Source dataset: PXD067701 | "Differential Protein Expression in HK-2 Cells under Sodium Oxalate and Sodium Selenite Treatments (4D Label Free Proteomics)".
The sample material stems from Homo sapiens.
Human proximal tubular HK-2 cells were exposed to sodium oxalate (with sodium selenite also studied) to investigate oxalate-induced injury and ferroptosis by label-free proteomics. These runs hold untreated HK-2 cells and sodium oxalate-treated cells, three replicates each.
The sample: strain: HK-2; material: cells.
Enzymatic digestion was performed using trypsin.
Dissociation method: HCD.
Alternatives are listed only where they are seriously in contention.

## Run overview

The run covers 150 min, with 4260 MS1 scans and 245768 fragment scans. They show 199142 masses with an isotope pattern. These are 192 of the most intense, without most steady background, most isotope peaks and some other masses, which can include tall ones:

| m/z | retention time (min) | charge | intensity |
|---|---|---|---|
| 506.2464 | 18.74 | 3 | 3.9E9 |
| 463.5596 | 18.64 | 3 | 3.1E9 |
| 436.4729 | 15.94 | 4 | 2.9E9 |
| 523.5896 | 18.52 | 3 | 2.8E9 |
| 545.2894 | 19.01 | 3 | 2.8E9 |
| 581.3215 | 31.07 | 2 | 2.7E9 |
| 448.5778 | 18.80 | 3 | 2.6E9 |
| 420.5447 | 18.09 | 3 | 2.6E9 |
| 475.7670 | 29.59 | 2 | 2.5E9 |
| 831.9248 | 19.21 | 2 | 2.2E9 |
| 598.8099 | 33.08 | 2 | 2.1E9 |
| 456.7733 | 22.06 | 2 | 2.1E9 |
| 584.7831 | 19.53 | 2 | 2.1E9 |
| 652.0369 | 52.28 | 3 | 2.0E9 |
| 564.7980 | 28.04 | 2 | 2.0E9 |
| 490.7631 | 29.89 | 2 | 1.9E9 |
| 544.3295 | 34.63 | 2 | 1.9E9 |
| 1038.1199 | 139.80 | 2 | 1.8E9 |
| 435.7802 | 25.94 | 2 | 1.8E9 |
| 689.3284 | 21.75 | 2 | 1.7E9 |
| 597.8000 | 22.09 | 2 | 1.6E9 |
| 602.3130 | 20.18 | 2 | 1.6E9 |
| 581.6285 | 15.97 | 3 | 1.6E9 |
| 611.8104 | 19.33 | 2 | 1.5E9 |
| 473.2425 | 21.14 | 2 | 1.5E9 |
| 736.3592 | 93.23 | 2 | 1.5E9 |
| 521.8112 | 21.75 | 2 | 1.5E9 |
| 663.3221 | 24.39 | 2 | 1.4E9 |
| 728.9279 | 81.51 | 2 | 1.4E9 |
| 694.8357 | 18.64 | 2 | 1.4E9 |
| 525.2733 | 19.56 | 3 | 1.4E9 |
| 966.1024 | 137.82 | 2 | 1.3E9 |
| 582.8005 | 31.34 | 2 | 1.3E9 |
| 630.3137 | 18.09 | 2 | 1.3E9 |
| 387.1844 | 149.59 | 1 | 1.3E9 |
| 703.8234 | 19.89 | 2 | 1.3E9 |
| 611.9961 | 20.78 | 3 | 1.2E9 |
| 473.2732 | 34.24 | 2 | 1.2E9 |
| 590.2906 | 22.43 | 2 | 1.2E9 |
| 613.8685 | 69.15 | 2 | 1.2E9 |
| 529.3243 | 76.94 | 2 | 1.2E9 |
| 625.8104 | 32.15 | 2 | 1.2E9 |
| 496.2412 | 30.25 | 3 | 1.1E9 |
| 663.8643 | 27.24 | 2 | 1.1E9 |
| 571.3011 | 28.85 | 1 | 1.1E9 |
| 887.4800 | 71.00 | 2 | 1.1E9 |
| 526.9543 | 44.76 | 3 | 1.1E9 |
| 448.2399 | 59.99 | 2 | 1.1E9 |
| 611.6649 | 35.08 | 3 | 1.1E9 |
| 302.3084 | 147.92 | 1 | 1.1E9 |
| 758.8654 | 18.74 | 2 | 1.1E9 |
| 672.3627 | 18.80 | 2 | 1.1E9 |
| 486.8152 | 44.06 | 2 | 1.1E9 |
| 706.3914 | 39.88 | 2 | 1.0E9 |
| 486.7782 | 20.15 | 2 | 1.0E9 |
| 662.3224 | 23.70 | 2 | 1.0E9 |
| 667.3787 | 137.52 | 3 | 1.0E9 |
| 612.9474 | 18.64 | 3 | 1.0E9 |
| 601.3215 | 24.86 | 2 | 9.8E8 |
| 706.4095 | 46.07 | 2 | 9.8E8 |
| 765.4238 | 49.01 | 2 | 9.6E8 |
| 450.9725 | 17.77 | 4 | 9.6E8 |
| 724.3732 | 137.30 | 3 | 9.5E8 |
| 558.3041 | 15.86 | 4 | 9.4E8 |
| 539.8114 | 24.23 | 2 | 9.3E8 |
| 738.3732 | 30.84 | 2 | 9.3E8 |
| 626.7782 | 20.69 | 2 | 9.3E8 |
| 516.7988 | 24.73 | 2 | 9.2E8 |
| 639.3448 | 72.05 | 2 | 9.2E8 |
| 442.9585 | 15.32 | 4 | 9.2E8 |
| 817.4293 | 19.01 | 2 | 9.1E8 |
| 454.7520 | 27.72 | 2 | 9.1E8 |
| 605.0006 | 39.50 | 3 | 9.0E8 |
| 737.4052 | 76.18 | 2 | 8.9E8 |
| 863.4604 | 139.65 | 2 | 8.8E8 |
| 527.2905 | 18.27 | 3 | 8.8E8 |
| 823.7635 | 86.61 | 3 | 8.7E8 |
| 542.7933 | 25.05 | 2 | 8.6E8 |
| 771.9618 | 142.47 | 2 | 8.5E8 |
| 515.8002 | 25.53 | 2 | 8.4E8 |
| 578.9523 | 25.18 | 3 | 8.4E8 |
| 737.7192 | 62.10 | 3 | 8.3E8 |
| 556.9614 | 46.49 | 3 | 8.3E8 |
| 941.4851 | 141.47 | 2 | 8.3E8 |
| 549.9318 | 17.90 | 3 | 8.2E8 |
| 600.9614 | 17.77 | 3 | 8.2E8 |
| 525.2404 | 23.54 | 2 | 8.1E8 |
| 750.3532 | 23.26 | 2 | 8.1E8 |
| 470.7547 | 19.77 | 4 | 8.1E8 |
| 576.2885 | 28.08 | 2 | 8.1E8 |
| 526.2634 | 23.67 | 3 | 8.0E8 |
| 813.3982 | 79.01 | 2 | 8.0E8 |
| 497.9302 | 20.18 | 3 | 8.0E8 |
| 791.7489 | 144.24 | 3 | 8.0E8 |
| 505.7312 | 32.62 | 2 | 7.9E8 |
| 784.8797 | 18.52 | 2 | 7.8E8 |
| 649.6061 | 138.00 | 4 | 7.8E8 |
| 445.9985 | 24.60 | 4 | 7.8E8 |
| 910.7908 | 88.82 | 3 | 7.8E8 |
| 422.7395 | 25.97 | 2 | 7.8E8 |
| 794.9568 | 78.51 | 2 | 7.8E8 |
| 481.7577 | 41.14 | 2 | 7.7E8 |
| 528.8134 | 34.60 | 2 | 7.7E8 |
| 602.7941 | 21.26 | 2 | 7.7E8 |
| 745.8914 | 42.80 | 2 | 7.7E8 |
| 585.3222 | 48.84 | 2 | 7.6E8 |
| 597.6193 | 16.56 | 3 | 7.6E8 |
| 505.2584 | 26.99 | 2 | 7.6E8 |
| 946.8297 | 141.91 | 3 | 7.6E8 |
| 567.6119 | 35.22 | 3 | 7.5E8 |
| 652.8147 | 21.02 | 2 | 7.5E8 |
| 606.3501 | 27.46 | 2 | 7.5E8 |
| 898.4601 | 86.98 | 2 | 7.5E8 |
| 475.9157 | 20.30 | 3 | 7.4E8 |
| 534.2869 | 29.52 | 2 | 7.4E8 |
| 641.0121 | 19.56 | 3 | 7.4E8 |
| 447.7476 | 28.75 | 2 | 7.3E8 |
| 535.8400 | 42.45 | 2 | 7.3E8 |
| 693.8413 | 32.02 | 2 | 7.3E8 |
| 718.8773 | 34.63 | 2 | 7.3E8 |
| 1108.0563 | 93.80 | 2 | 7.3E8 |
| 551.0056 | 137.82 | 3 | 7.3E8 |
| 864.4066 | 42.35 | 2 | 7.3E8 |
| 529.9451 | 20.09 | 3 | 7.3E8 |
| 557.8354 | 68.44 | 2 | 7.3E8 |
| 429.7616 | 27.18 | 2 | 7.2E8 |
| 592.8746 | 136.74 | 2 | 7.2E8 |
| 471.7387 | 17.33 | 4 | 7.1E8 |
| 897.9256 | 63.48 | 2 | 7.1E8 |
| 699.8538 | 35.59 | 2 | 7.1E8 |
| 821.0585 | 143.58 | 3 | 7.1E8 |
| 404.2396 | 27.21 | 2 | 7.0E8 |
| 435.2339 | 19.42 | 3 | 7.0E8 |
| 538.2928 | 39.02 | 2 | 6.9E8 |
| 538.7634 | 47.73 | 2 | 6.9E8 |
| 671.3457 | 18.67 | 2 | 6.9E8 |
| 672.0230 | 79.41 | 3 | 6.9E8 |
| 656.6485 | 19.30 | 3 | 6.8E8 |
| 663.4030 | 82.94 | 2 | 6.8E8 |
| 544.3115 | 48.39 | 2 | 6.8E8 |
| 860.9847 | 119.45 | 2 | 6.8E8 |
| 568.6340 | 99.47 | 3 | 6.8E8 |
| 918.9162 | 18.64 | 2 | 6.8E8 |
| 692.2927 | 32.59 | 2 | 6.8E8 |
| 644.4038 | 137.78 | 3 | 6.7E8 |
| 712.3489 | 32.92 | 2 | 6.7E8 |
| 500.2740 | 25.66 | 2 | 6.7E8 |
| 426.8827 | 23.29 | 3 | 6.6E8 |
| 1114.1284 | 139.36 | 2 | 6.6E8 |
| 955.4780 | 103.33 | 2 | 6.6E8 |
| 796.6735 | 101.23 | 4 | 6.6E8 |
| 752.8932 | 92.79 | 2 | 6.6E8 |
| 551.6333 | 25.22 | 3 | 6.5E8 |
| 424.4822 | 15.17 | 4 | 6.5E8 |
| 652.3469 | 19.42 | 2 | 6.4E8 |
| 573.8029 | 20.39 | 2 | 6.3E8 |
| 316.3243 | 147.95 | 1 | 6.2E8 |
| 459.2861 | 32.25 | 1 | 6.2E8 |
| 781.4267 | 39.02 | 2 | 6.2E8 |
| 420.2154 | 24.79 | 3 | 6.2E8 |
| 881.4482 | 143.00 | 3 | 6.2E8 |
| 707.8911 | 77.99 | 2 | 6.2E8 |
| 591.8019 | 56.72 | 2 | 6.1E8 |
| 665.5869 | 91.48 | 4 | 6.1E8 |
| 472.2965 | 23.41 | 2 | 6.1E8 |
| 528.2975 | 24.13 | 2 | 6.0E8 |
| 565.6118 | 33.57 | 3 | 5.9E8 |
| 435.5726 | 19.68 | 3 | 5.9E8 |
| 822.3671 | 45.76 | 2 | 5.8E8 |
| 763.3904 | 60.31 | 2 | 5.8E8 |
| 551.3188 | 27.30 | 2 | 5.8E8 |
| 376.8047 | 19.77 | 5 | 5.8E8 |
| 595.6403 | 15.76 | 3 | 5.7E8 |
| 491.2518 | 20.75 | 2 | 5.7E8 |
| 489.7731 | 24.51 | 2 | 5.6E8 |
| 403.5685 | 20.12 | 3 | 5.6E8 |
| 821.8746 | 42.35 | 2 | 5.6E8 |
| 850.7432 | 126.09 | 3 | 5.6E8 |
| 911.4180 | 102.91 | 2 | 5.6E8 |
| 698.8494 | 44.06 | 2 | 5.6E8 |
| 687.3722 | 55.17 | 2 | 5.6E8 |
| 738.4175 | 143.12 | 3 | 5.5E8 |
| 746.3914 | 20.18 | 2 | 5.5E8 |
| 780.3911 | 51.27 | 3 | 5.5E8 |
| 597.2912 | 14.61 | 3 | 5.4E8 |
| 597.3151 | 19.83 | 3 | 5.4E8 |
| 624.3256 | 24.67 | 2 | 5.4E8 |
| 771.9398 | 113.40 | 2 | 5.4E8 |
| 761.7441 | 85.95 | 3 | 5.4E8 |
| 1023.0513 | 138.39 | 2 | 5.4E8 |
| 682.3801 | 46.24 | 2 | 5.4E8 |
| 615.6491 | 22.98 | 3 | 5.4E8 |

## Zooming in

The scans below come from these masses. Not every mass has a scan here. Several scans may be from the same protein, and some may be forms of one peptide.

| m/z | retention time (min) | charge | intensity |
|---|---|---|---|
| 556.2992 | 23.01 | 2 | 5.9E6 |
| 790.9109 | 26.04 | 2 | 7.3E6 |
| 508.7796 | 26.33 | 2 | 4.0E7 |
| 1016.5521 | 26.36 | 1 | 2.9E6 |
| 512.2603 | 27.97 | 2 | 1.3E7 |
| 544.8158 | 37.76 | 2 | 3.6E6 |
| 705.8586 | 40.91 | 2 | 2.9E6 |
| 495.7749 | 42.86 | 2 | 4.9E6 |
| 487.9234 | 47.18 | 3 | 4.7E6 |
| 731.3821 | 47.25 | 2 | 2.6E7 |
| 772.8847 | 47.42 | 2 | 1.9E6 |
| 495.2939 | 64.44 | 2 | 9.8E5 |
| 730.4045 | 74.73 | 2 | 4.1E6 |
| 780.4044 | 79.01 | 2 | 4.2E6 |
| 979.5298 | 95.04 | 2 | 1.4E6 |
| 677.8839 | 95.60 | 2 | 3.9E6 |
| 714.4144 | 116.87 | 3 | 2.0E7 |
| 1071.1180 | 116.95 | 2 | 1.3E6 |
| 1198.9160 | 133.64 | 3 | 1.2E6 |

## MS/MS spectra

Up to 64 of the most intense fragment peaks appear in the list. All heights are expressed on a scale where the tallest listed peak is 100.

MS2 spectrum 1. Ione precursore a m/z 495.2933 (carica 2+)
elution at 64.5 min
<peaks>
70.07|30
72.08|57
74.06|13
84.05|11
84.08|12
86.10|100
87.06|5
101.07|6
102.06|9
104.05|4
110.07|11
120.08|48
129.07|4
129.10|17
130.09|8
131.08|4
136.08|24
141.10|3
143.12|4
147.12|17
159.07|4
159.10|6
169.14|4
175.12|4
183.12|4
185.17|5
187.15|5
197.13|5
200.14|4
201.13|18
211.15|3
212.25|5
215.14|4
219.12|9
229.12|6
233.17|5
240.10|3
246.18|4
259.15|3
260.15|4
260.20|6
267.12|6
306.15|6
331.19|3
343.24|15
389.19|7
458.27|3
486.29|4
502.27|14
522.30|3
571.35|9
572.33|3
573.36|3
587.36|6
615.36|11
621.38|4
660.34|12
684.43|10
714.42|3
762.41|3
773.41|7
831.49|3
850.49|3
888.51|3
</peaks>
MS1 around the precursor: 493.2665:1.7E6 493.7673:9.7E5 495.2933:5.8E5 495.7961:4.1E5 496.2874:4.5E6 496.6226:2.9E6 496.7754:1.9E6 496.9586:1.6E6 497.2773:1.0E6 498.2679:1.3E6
Fragment matches: P immonium (70.07) | V immonium (72.08) | a1 (74.06) | K-NH3 immonium (84.08) | L/I immonium (86.10) | F immonium (120.08) | y1-H2O (129.10) | y1-NH3 (130.09) | a2 (131.08) | y1 (147.12) | b2 (159.07) | PV-CO internal (169.14) | PV internal (197.13) | LD-CO internal (201.13) | LD internal (229.12) | y2 (246.18) | b3 (306.15) | y3 (343.24) | y4 (458.27) | y5 (571.35) | y6 (684.43) | y7 (831.49) | y8 (888.51)
Possible sequences:
#1 TGFLLDPVK - probable, 90%
Source protein: Plectin (PLEC, Q15149)

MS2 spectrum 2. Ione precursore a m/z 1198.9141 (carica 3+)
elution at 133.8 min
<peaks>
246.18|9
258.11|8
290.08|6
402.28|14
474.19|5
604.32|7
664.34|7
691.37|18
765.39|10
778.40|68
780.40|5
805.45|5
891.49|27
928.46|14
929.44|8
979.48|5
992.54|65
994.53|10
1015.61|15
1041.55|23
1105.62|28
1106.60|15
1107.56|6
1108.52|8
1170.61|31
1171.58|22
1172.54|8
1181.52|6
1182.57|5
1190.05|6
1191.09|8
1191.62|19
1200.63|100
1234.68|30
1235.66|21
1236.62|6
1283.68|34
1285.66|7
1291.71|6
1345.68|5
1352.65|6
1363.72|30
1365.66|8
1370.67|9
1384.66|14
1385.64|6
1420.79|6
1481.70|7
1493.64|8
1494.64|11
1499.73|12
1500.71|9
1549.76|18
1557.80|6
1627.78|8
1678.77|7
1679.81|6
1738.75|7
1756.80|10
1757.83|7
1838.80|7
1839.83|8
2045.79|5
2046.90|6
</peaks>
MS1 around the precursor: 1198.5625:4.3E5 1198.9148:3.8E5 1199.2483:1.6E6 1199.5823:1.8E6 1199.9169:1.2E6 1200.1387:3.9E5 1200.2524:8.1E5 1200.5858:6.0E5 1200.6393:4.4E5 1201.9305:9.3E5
Fragment matches: y2 (246.18) | EQ internal (258.11) | EC[Carbamidomethyl] internal (290.08) | y4 (402.28) | SEQE internal (474.19) | y6 (604.32) | b6 (664.34) | y7 (691.37) | b7 (765.39) | y8 (778.40) | y9 (891.49) | b8 (928.46) | y10 (992.54) | b9 (1041.55) | y11 (1105.62) | b10 (1170.61) | y12 (1234.68) | b11 (1283.68) | y13-H2O (1345.68) | b22 2+ (1352.65) | y13 (1363.72) | b12 (1370.67) | b13 (1499.73) | y14 (1549.76) | b14 (1627.78) | b15 (1756.80)
Possible sequences:
#1 GLIDHQTYLELSEQEC[Carbamidomethyl]EWEEITISSSDGVVK - secure, 99%
Source protein: Plectin (PLEC, Q15149)

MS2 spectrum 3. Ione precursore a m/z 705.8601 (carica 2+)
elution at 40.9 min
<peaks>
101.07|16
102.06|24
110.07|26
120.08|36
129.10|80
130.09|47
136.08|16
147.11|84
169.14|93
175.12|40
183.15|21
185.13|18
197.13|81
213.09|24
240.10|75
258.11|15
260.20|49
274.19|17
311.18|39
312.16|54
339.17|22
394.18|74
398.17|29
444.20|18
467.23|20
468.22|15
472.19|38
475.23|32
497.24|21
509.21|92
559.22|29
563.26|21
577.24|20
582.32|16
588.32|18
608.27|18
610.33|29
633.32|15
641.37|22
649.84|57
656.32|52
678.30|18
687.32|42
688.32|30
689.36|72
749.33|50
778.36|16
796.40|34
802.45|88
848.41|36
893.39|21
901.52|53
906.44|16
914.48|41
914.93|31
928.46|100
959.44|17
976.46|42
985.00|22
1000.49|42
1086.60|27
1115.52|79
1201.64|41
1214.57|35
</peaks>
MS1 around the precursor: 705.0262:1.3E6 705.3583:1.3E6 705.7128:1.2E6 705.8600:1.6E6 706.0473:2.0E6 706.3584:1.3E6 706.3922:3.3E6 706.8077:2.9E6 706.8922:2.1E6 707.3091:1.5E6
Fragment matches: E immonium (102.06) | F immonium (120.08) | Y immonium (136.08) | a2 (169.14) | y1 (175.12) | b2 (197.13) | y2 (274.19) | PVD internal (312.16) | y5 (633.32) | y11 2+ (656.32) | y6 (796.40) | y8 (1000.49) | y9 (1115.52) | y10 (1214.57)
Possible sequences:
#1 VPVDGFYTEEVR - secure, 99%
Source protein: Cancer-related nucleoside-triphosphatase (NTPCR, Q9BSD7)

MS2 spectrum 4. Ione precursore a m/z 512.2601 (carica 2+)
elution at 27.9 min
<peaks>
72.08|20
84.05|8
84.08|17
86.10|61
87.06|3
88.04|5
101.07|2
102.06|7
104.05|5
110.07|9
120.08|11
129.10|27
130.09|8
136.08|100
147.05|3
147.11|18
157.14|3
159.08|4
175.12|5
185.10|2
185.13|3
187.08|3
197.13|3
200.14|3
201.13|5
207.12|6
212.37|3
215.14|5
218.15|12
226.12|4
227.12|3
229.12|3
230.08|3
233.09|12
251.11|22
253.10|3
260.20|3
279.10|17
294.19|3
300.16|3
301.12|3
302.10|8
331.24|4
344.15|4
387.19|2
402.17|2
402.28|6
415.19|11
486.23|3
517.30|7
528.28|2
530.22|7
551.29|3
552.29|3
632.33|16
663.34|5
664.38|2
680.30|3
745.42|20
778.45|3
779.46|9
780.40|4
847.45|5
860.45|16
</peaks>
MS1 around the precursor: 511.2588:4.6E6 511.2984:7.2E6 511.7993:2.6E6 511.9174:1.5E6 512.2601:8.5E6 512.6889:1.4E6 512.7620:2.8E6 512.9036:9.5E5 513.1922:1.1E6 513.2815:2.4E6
Fragment matches: K-NH3 immonium (84.08) | L/I immonium (86.10) | D immonium (88.04) | y1-H2O (129.10) | y1-NH3 (130.09) | Y immonium (136.08) | y1 (147.11) | AI-CO internal (157.14) | DA-CO internal (159.08) | AI internal (185.13) | DA internal (187.08) | y2-H2O (200.14) | y2-NH3 (201.13) | y2 (218.15) | DI internal (229.12) | a2 (251.11) | b2 (279.10) | DAI internal (300.16) | DDA internal (302.10) | y3 (331.24) | y4 (402.28) | IDDA internal (415.19) | y5 (517.30) | y6 (632.33) | y7 (745.42) | y8 (860.45)
Possible sequences:
#1 YDIDDAIAK - secure, 99%
Source protein: Plectin (PLEC, Q15149)

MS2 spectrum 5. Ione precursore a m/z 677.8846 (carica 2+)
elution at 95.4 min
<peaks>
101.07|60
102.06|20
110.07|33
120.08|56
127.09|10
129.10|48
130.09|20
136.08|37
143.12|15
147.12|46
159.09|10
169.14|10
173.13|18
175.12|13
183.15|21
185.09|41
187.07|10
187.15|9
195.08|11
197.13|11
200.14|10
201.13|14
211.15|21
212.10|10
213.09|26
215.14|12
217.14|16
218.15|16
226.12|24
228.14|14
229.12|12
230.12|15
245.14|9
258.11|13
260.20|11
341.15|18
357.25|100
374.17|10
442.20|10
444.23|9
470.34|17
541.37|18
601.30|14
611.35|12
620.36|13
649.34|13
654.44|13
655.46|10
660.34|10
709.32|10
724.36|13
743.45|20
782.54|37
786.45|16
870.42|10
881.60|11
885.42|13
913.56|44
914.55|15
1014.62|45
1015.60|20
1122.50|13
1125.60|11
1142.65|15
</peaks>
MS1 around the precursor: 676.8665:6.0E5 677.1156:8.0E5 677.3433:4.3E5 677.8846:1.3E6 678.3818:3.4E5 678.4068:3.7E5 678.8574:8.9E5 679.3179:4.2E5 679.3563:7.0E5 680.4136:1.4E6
Fragment matches: Q immonium (101.07) | y1-H2O (129.10) | y1-NH3 (130.09) | y1 (147.12) | a2 (185.09) | b2-H2O (195.08) | b2 (213.09) | y2 (260.20) | b3 (341.15) | y3 (357.25) | b4 (442.20) | GLC[Carbamidomethyl]L internal (444.23) | y4 (470.34) | y11-H2O 2+ (611.35) | y11 2+ (620.36) | y6 (743.45) | b8 (885.42) | y8 (913.56) | y9 (1014.62) | y10 (1142.65)
Possible sequences:
#1 DPQTGLC[Carbamidomethyl]LLPLK - secure, 99%
Source protein: Plectin (PLEC, Q15149)

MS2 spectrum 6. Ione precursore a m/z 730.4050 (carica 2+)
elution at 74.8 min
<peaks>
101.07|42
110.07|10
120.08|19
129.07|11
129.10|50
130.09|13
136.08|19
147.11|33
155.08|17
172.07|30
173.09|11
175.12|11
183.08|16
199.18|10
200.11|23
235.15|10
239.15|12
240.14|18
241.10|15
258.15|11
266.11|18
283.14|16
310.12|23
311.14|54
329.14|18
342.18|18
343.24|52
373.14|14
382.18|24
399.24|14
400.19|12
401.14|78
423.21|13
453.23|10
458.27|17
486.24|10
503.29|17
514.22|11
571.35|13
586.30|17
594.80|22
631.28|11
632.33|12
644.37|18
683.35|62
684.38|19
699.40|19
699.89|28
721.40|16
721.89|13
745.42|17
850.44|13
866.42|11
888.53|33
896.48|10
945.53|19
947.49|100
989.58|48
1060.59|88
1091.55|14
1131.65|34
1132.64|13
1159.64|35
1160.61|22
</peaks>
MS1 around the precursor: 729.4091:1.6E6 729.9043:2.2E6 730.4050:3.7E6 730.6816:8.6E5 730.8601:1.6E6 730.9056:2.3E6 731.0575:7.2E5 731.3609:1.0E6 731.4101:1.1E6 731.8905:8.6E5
Relative to scan 1, the neutral mass is about 470.22 Da heavier. Shared peaks include that scan's y1, y3, y4, y5 and y8.
Fragment matches: Q immonium (101.07) | F immonium (120.08) | y1-H2O (129.10) | y1-NH3 (130.09) | y1 (147.11) | a2 (173.09) | b2-H2O (183.08) | b3-H2O (311.14) | b3 (329.14) | y3 (343.24) | b4-H2O (382.18) | b4 (400.19) | y4 (458.27) | y5 (571.35) | precursor-H2O 2+ (721.40) | precursor-NH3 2+ (721.89) | y8 (888.53) | y9 (989.58) | y11 (1131.65)
Possible sequences:
#1 EAQAATGFLLDPVK - secure, 99%
Source protein: Plectin (PLEC, Q15149)

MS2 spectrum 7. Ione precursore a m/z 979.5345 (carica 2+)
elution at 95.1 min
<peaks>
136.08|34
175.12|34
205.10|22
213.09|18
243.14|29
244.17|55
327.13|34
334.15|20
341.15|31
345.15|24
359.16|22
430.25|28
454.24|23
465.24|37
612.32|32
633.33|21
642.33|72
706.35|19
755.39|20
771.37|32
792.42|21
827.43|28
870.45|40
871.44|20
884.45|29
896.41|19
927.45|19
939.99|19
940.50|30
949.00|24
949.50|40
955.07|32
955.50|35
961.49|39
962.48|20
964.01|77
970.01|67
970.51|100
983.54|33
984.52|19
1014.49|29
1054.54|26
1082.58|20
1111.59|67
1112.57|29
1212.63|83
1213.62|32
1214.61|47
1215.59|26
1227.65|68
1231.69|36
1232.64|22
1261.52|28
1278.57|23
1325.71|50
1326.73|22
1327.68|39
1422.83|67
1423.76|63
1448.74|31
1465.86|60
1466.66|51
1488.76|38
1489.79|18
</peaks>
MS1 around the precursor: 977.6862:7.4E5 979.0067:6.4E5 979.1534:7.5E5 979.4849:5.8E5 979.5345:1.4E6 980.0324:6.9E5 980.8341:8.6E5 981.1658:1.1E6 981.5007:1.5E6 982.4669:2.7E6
Fragment matches: Y immonium (136.08) | y1 (175.12) | b2 (243.14) | y4 (430.25) | b5 (633.33) | y6 (642.33) | y7 (771.37) | y8 (884.45) | b9 (961.49) | precursor-H2O 2+ (970.51) | y10 (1054.54) | y11 (1111.59) | y12 (1212.63) | y13 (1325.71) | y14 (1488.76)
Possible sequences:
#1 LEVQYLTGGLIEPDTPGR - probable, 90%
Source protein: Plectin (PLEC, Q15149)

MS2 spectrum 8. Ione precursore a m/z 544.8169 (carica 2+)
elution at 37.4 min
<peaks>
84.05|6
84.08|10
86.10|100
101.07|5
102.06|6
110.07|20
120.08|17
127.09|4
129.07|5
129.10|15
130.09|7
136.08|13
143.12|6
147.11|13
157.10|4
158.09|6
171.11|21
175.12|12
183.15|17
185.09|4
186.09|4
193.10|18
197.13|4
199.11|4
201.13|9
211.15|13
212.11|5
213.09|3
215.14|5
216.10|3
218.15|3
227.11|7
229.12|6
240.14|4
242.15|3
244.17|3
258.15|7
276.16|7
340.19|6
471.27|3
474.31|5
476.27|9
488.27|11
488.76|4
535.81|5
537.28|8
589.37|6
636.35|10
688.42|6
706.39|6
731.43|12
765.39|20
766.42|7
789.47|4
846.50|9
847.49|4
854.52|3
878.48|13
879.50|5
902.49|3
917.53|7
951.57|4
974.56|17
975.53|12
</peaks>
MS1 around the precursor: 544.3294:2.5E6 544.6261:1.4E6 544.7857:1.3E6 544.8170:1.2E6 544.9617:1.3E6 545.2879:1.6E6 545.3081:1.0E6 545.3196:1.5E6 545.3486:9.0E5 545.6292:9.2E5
Fragment matches: E-H2O immonium (84.05) | L/I immonium (86.10) | Q immonium (101.07) | E immonium (102.06) | Y immonium (136.08) | VA-CO internal (143.12) | y1-NH3 (158.09) | VA internal (171.11) | y1 (175.12) | a2 (183.15) | EV-CO internal (201.13) | b2 (211.15) | EV internal (229.12) | y8 2+ (488.27) | precursor-H2O 2+ (535.81) | y4 (537.28) | y5 (636.35) | y6 (765.39) | y7 (878.48) | y8 (975.53)
Possible sequences:
#1 LPLEVAYQR - secure, 99%
Source protein: Plectin (PLEC, Q15149)

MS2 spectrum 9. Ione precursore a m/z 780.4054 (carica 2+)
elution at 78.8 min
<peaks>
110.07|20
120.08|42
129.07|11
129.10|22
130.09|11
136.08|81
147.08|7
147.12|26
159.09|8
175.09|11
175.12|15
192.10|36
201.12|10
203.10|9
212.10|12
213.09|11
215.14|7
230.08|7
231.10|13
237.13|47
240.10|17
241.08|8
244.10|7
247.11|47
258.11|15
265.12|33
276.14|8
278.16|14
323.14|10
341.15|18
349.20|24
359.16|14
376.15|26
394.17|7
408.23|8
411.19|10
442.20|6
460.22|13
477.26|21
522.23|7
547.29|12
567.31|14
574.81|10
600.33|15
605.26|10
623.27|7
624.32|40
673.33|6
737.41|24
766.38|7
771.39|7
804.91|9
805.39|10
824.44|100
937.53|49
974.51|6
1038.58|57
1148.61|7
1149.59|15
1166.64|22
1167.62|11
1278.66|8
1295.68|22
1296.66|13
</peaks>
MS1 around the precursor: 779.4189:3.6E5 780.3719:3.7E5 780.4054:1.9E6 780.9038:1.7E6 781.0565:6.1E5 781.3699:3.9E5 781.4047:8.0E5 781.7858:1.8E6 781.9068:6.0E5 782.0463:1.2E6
Fragment matches: F immonium (120.08) | y1-H2O (129.10) | y1-NH3 (130.09) | Y immonium (136.08) | y1 (147.12) | IS internal (201.12) | TE-CO internal (203.10) | TE-H2O internal (213.09) | TI internal (215.14) | TE internal (231.10) | a2 (237.13) | b2-H2O (247.11) | b2 (265.12) | FQ internal (276.14) | y2 (278.16) | y3 (349.20) | TEQ internal (359.16) | b3-H2O (376.15) | b3 (394.17) | y4 (477.26) | b4 (522.23) | y10-H2O 2+ (574.81) | b5-H2O (605.26) | b5 (623.27) | y5 (624.32) | y6 (737.41) | precursor-H2O 2+ (771.39) | b7-H2O (805.39) | y7 (824.44) | y8 (937.53) | y9 (1038.58) | y10 (1166.64) | y11-NH3 (1278.66) | y11 (1295.68)
Possible sequences:
#1 YTEQTISLFQAMK - secure, 99%
Source protein: Plectin (PLEC, Q15149)

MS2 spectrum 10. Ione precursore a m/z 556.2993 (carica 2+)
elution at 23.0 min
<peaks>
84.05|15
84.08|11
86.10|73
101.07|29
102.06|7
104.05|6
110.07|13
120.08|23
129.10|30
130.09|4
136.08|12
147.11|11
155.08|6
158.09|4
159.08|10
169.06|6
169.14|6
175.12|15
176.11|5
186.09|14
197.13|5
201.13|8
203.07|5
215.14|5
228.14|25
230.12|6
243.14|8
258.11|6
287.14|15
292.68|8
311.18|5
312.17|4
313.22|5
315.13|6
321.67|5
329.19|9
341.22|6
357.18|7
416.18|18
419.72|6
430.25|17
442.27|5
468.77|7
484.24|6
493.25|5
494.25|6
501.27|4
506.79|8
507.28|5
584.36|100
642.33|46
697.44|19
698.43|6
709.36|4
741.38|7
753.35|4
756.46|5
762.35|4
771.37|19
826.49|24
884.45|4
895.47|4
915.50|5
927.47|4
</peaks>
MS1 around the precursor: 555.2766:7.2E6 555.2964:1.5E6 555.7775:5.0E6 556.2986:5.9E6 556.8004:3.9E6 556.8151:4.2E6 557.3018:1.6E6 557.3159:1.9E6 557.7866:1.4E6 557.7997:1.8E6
Compared with scan 7, the neutral mass is about 846.47 Da lighter. Recurring here: scan 7's y1, y4, y6, y7 and y8.
Fragment matches: E-H2O immonium (84.05) | L/I immonium (86.10) | E immonium (102.06) | y1-NH3 (158.09) | y1 (175.12) | b3 (228.14) | y3-NH3 (312.17) | a4 (313.22) | y6 2+ (321.67) | y3 (329.19) | b4 (341.22) | y4 (430.25) | y6 (642.33) | y7-H2O (753.35) | y7 (771.37) | y8 (884.45)
Possible sequences:
#1 GGLIEPDTPGR - secure, 99%
Source protein: Plectin (PLEC, Q15149)

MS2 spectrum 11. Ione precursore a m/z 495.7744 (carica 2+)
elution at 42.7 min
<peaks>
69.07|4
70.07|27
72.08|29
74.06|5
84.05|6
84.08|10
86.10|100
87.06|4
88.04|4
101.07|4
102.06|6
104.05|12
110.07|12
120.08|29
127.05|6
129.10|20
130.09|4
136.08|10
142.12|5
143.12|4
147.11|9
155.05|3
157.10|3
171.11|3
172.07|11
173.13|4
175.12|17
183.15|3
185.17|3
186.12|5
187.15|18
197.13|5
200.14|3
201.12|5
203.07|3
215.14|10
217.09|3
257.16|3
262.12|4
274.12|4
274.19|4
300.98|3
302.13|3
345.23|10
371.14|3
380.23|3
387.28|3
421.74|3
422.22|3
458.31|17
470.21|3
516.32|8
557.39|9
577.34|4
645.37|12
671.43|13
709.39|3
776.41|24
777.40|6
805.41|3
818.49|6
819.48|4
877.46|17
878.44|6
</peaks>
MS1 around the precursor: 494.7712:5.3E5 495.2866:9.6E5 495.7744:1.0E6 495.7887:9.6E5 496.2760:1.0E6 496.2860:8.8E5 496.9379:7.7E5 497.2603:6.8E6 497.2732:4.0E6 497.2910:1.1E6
Fragment matches: V immonium (72.08) | T immonium (74.06) | E-H2O immonium (84.05) | L/I immonium (86.10) | E immonium (102.06) | M immonium (104.05) | y1 (175.12) | a2 (187.15) | b2-H2O (197.13) | b2 (215.14) | y2-NH3 (257.16) | y2 (274.19) | y3 (387.28) | y4 (516.32) | y5 (645.37) | y6 (776.41) | y7 (877.46)
Possible sequences:
#1 ITMEELVR - secure, 99%
Source protein: Plectin (PLEC, Q15149)

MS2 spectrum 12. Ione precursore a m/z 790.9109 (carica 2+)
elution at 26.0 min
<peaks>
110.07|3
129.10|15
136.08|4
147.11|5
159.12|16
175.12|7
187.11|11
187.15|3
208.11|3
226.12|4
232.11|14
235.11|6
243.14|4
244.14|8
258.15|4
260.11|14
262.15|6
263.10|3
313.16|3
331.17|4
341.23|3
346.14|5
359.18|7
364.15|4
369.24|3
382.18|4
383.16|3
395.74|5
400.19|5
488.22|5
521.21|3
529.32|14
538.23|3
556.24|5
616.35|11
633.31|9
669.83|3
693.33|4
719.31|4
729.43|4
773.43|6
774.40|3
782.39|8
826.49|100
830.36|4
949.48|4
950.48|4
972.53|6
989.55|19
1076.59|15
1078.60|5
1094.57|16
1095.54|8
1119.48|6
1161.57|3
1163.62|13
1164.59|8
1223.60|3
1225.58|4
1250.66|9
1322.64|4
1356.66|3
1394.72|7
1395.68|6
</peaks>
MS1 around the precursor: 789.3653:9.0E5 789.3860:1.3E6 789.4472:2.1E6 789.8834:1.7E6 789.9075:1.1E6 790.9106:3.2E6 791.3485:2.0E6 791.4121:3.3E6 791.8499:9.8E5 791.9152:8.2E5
Fragment matches: Y immonium (136.08) | a2 (159.12) | y1 (175.12) | b2 (187.11) | b3-H2O (226.12) | b3 (244.14) | AVS internal (258.15) | y2 (262.15) | b4-H2O (313.16) | b5-H2O (400.19) | y5 (529.32) | y6 (616.35) | y7 (729.43) | precursor-NH3 2+ (782.39) | y8 (826.49) | y9-NH3 (972.53) | y9 (989.55) | y10 (1076.59) | y11 (1163.62) | y12 (1250.66) | y14 (1394.72)
Possible sequences:
#1 SVGSSSSYPISPAVSR - secure, 99%
Source protein: Plectin (PLEC, Q15149)

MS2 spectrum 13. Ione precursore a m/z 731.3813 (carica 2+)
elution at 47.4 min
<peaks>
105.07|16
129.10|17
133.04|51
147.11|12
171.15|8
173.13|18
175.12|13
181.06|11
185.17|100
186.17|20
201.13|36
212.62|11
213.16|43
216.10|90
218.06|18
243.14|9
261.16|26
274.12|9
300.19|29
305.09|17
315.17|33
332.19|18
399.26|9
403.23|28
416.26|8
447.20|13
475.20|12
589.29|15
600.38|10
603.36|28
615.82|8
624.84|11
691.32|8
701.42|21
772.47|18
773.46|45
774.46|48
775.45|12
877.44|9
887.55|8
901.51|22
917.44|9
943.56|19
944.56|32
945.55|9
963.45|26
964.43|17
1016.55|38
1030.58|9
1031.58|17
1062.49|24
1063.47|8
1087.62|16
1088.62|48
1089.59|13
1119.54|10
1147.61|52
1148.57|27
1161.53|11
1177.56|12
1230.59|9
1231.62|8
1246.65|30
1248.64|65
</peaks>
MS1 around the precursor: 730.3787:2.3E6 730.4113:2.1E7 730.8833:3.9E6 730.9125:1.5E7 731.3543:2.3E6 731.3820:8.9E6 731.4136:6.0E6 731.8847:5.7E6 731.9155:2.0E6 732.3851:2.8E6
Fragment matches: y1 (175.12) | b2 (216.10) | b3 (315.17) | y3 (416.26) | y5 (600.38) | y6 (701.42) | y7 (772.47) | y8 (901.51) | y9 (1016.55) | y11 (1246.65)
Possible sequences:
#1 SQVMDEATALQLR - secure, 99%
Source protein: Plectin (PLEC, Q15149)

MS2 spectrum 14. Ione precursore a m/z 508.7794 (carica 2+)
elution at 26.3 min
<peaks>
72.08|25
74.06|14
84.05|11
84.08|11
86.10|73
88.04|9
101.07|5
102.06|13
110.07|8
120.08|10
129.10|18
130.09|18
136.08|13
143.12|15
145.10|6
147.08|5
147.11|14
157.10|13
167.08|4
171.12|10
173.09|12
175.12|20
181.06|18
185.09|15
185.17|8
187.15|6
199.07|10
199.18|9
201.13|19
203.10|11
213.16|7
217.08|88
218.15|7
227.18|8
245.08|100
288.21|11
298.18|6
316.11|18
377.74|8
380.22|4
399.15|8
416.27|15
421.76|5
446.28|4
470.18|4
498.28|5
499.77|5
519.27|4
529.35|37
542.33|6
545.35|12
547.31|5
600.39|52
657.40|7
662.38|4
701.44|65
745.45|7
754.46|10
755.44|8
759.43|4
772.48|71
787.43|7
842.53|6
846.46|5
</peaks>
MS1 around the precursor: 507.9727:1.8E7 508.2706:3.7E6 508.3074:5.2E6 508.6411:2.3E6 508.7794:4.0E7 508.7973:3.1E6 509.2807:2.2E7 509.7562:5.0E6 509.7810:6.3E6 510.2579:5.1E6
Against scan 13, the neutral mass is about 445.20 Da lighter. Recurring here: scan 13's y1, y3, y5, y6 and y7.
Fragment matches: T immonium (74.06) | E-H2O immonium (84.05) | L/I immonium (86.10) | a1 (88.04) | Q immonium (101.07) | E immonium (102.06) | AT-CO internal (145.10) | AT internal (173.09) | y1 (175.12) | a2 (217.08) | b2 (245.08) | y2 (288.21) | b3 (316.11) | y7-H2O 2+ (377.74) | b4-H2O (399.15) | y3 (416.27) | b5-H2O (470.18) | precursor-H2O 2+ (499.77) | y4 (529.35) | y5 (600.39) | y6 (701.44) | y7-H2O (754.46) | y7-NH3 (755.44) | y7 (772.48)
Possible sequences:
#1 DEATALQLR - secure, 99%
Source protein: Plectin (PLEC, Q15149)

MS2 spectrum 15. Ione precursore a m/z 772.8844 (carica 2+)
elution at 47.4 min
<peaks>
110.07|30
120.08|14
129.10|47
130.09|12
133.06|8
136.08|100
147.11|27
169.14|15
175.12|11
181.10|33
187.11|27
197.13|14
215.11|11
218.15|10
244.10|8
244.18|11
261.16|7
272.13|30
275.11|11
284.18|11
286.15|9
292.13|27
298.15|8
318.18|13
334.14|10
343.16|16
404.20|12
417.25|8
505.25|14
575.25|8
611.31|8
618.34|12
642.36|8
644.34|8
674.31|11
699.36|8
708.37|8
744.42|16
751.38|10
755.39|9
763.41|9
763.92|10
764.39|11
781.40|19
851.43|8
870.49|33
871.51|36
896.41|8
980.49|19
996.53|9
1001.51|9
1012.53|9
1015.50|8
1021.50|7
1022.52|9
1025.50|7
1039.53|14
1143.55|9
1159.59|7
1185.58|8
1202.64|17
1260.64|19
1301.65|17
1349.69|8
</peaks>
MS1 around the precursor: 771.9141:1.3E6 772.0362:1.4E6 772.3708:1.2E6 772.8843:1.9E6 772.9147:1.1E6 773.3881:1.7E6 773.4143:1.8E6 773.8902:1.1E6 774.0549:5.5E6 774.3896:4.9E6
Fragment matches: y1-H2O (129.10) | y1-NH3 (130.09) | Y immonium (136.08) | y1 (147.11) | a2 (187.11) | b2 (215.11) | b3 (272.13) | GAY internal (292.13) | b4 (343.16) | y3 (404.20) | y4 (505.25) | b6-H2O (575.25) | y5 (618.34) | y6 (781.40) | y8 (1039.53) | y9-NH3 (1185.58)
Possible sequences:
#1 DVGAYSK[Carbamyl]YLTC[Carbamidomethyl]PK - probable, 90%
Source protein: Plectin (PLEC, Q15149)

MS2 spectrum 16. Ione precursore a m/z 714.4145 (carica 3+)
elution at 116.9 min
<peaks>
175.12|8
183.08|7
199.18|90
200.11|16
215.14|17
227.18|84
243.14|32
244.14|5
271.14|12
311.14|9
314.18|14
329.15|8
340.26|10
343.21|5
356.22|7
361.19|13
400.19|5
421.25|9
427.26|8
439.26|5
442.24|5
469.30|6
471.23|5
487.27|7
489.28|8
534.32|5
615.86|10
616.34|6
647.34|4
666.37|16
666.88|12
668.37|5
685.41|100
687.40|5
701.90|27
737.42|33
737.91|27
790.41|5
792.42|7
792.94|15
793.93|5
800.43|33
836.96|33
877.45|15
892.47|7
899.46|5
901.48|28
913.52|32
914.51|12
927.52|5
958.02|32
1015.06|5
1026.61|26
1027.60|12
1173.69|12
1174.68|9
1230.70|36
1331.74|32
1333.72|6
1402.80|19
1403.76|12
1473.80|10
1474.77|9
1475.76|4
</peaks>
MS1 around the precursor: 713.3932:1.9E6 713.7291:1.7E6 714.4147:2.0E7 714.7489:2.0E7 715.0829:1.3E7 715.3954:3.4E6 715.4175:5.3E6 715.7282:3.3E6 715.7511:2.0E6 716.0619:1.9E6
Fragment matches: y1 (175.12) | a2 (199.18) | AQ internal (200.11) | LE-CO internal (215.14) | b2 (227.18) | LE internal (243.14) | AQA internal (271.14) | EAQ-H2O internal (311.14) | LEA internal (314.18) | EAQ internal (329.15) | b3 (340.26) | y6 2+ (343.21) | LLE internal (356.22) | y3 (361.19) | EAQA internal (400.19) | LLEA internal (427.26) | LLDP internal (439.26) | LEAQ internal (442.24) | b4 (469.30) | y4 (489.28) | y11 2+ (615.86) | y12 2+ (666.37) | y6-NH3 (668.37) | y6 (685.41) | y13 2+ (701.90) | y14 2+ (737.42) | y15-H2O 2+ (792.42) | y15-NH3 2+ (792.94) | y7 (800.43) | y16 2+ (836.96) | y17-H2O 2+ (892.47) | y17 2+ (901.48) | y8 (913.52) | y18 2+ (958.02) | y9 (1026.61) | y10 (1173.69) | y11 (1230.70) | y12 (1331.74) | y13 (1402.80) | y14 (1473.80)
Possible sequences:
#1 LLLEAQAATGFLLDPVKGER - secure, 99%
Source protein: Plectin (PLEC, Q15149)

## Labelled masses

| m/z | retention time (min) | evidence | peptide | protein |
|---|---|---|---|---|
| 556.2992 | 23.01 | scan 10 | GGLIEPDTPGR | PLEC |
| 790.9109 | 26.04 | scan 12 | SVGSSSSYPISPAVSR | PLEC |
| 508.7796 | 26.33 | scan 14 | DEATALQLR | PLEC |
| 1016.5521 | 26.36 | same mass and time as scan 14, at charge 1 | DEATALQLR | PLEC |
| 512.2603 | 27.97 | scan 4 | YDIDDAIAK | PLEC |
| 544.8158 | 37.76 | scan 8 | LPLEVAYQR | PLEC |
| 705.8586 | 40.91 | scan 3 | VPVDGFYTEEVR | NTPCR |
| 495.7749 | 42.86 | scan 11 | ITMEELVR | PLEC |
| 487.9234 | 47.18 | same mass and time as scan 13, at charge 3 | SQVMDEATALQLR | PLEC |
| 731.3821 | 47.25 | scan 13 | SQVMDEATALQLR | PLEC |
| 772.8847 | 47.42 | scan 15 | DVGAYSK[Carbamyl]YLTC[Carbamidomethyl]PK | PLEC |
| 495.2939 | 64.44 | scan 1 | TGFLLDPVK | PLEC |
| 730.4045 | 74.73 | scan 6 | EAQAATGFLLDPVK | PLEC |
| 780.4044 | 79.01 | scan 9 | YTEQTISLFQAMK | PLEC |
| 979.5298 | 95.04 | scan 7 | LEVQYLTGGLIEPDTPGR | PLEC |
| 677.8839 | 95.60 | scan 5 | DPQTGLC[Carbamidomethyl]LLPLK | PLEC |
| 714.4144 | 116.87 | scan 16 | LLLEAQAATGFLLDPVKGER | PLEC |
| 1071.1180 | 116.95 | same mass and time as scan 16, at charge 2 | LLLEAQAATGFLLDPVKGER | PLEC |
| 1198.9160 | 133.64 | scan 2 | GLIDHQTYLELSEQEC[Carbamidomethyl]EWEEITISSSDGVVK | PLEC |

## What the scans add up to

- Scans 1, 2, 4, 5, 6, 7, 8, 9, 10, 11, 12, 13, 14, 15 and 16: 15 peptides of Plectin (PLEC, Q15149). These scans cover residues 3859-3878, 3912-3924, 3955-3963, 4029-4049, 4248-4259, 4298-4328, 4340-4348, 4386-4401, 4525-4542 and 4564-4576 of its 4684 residues.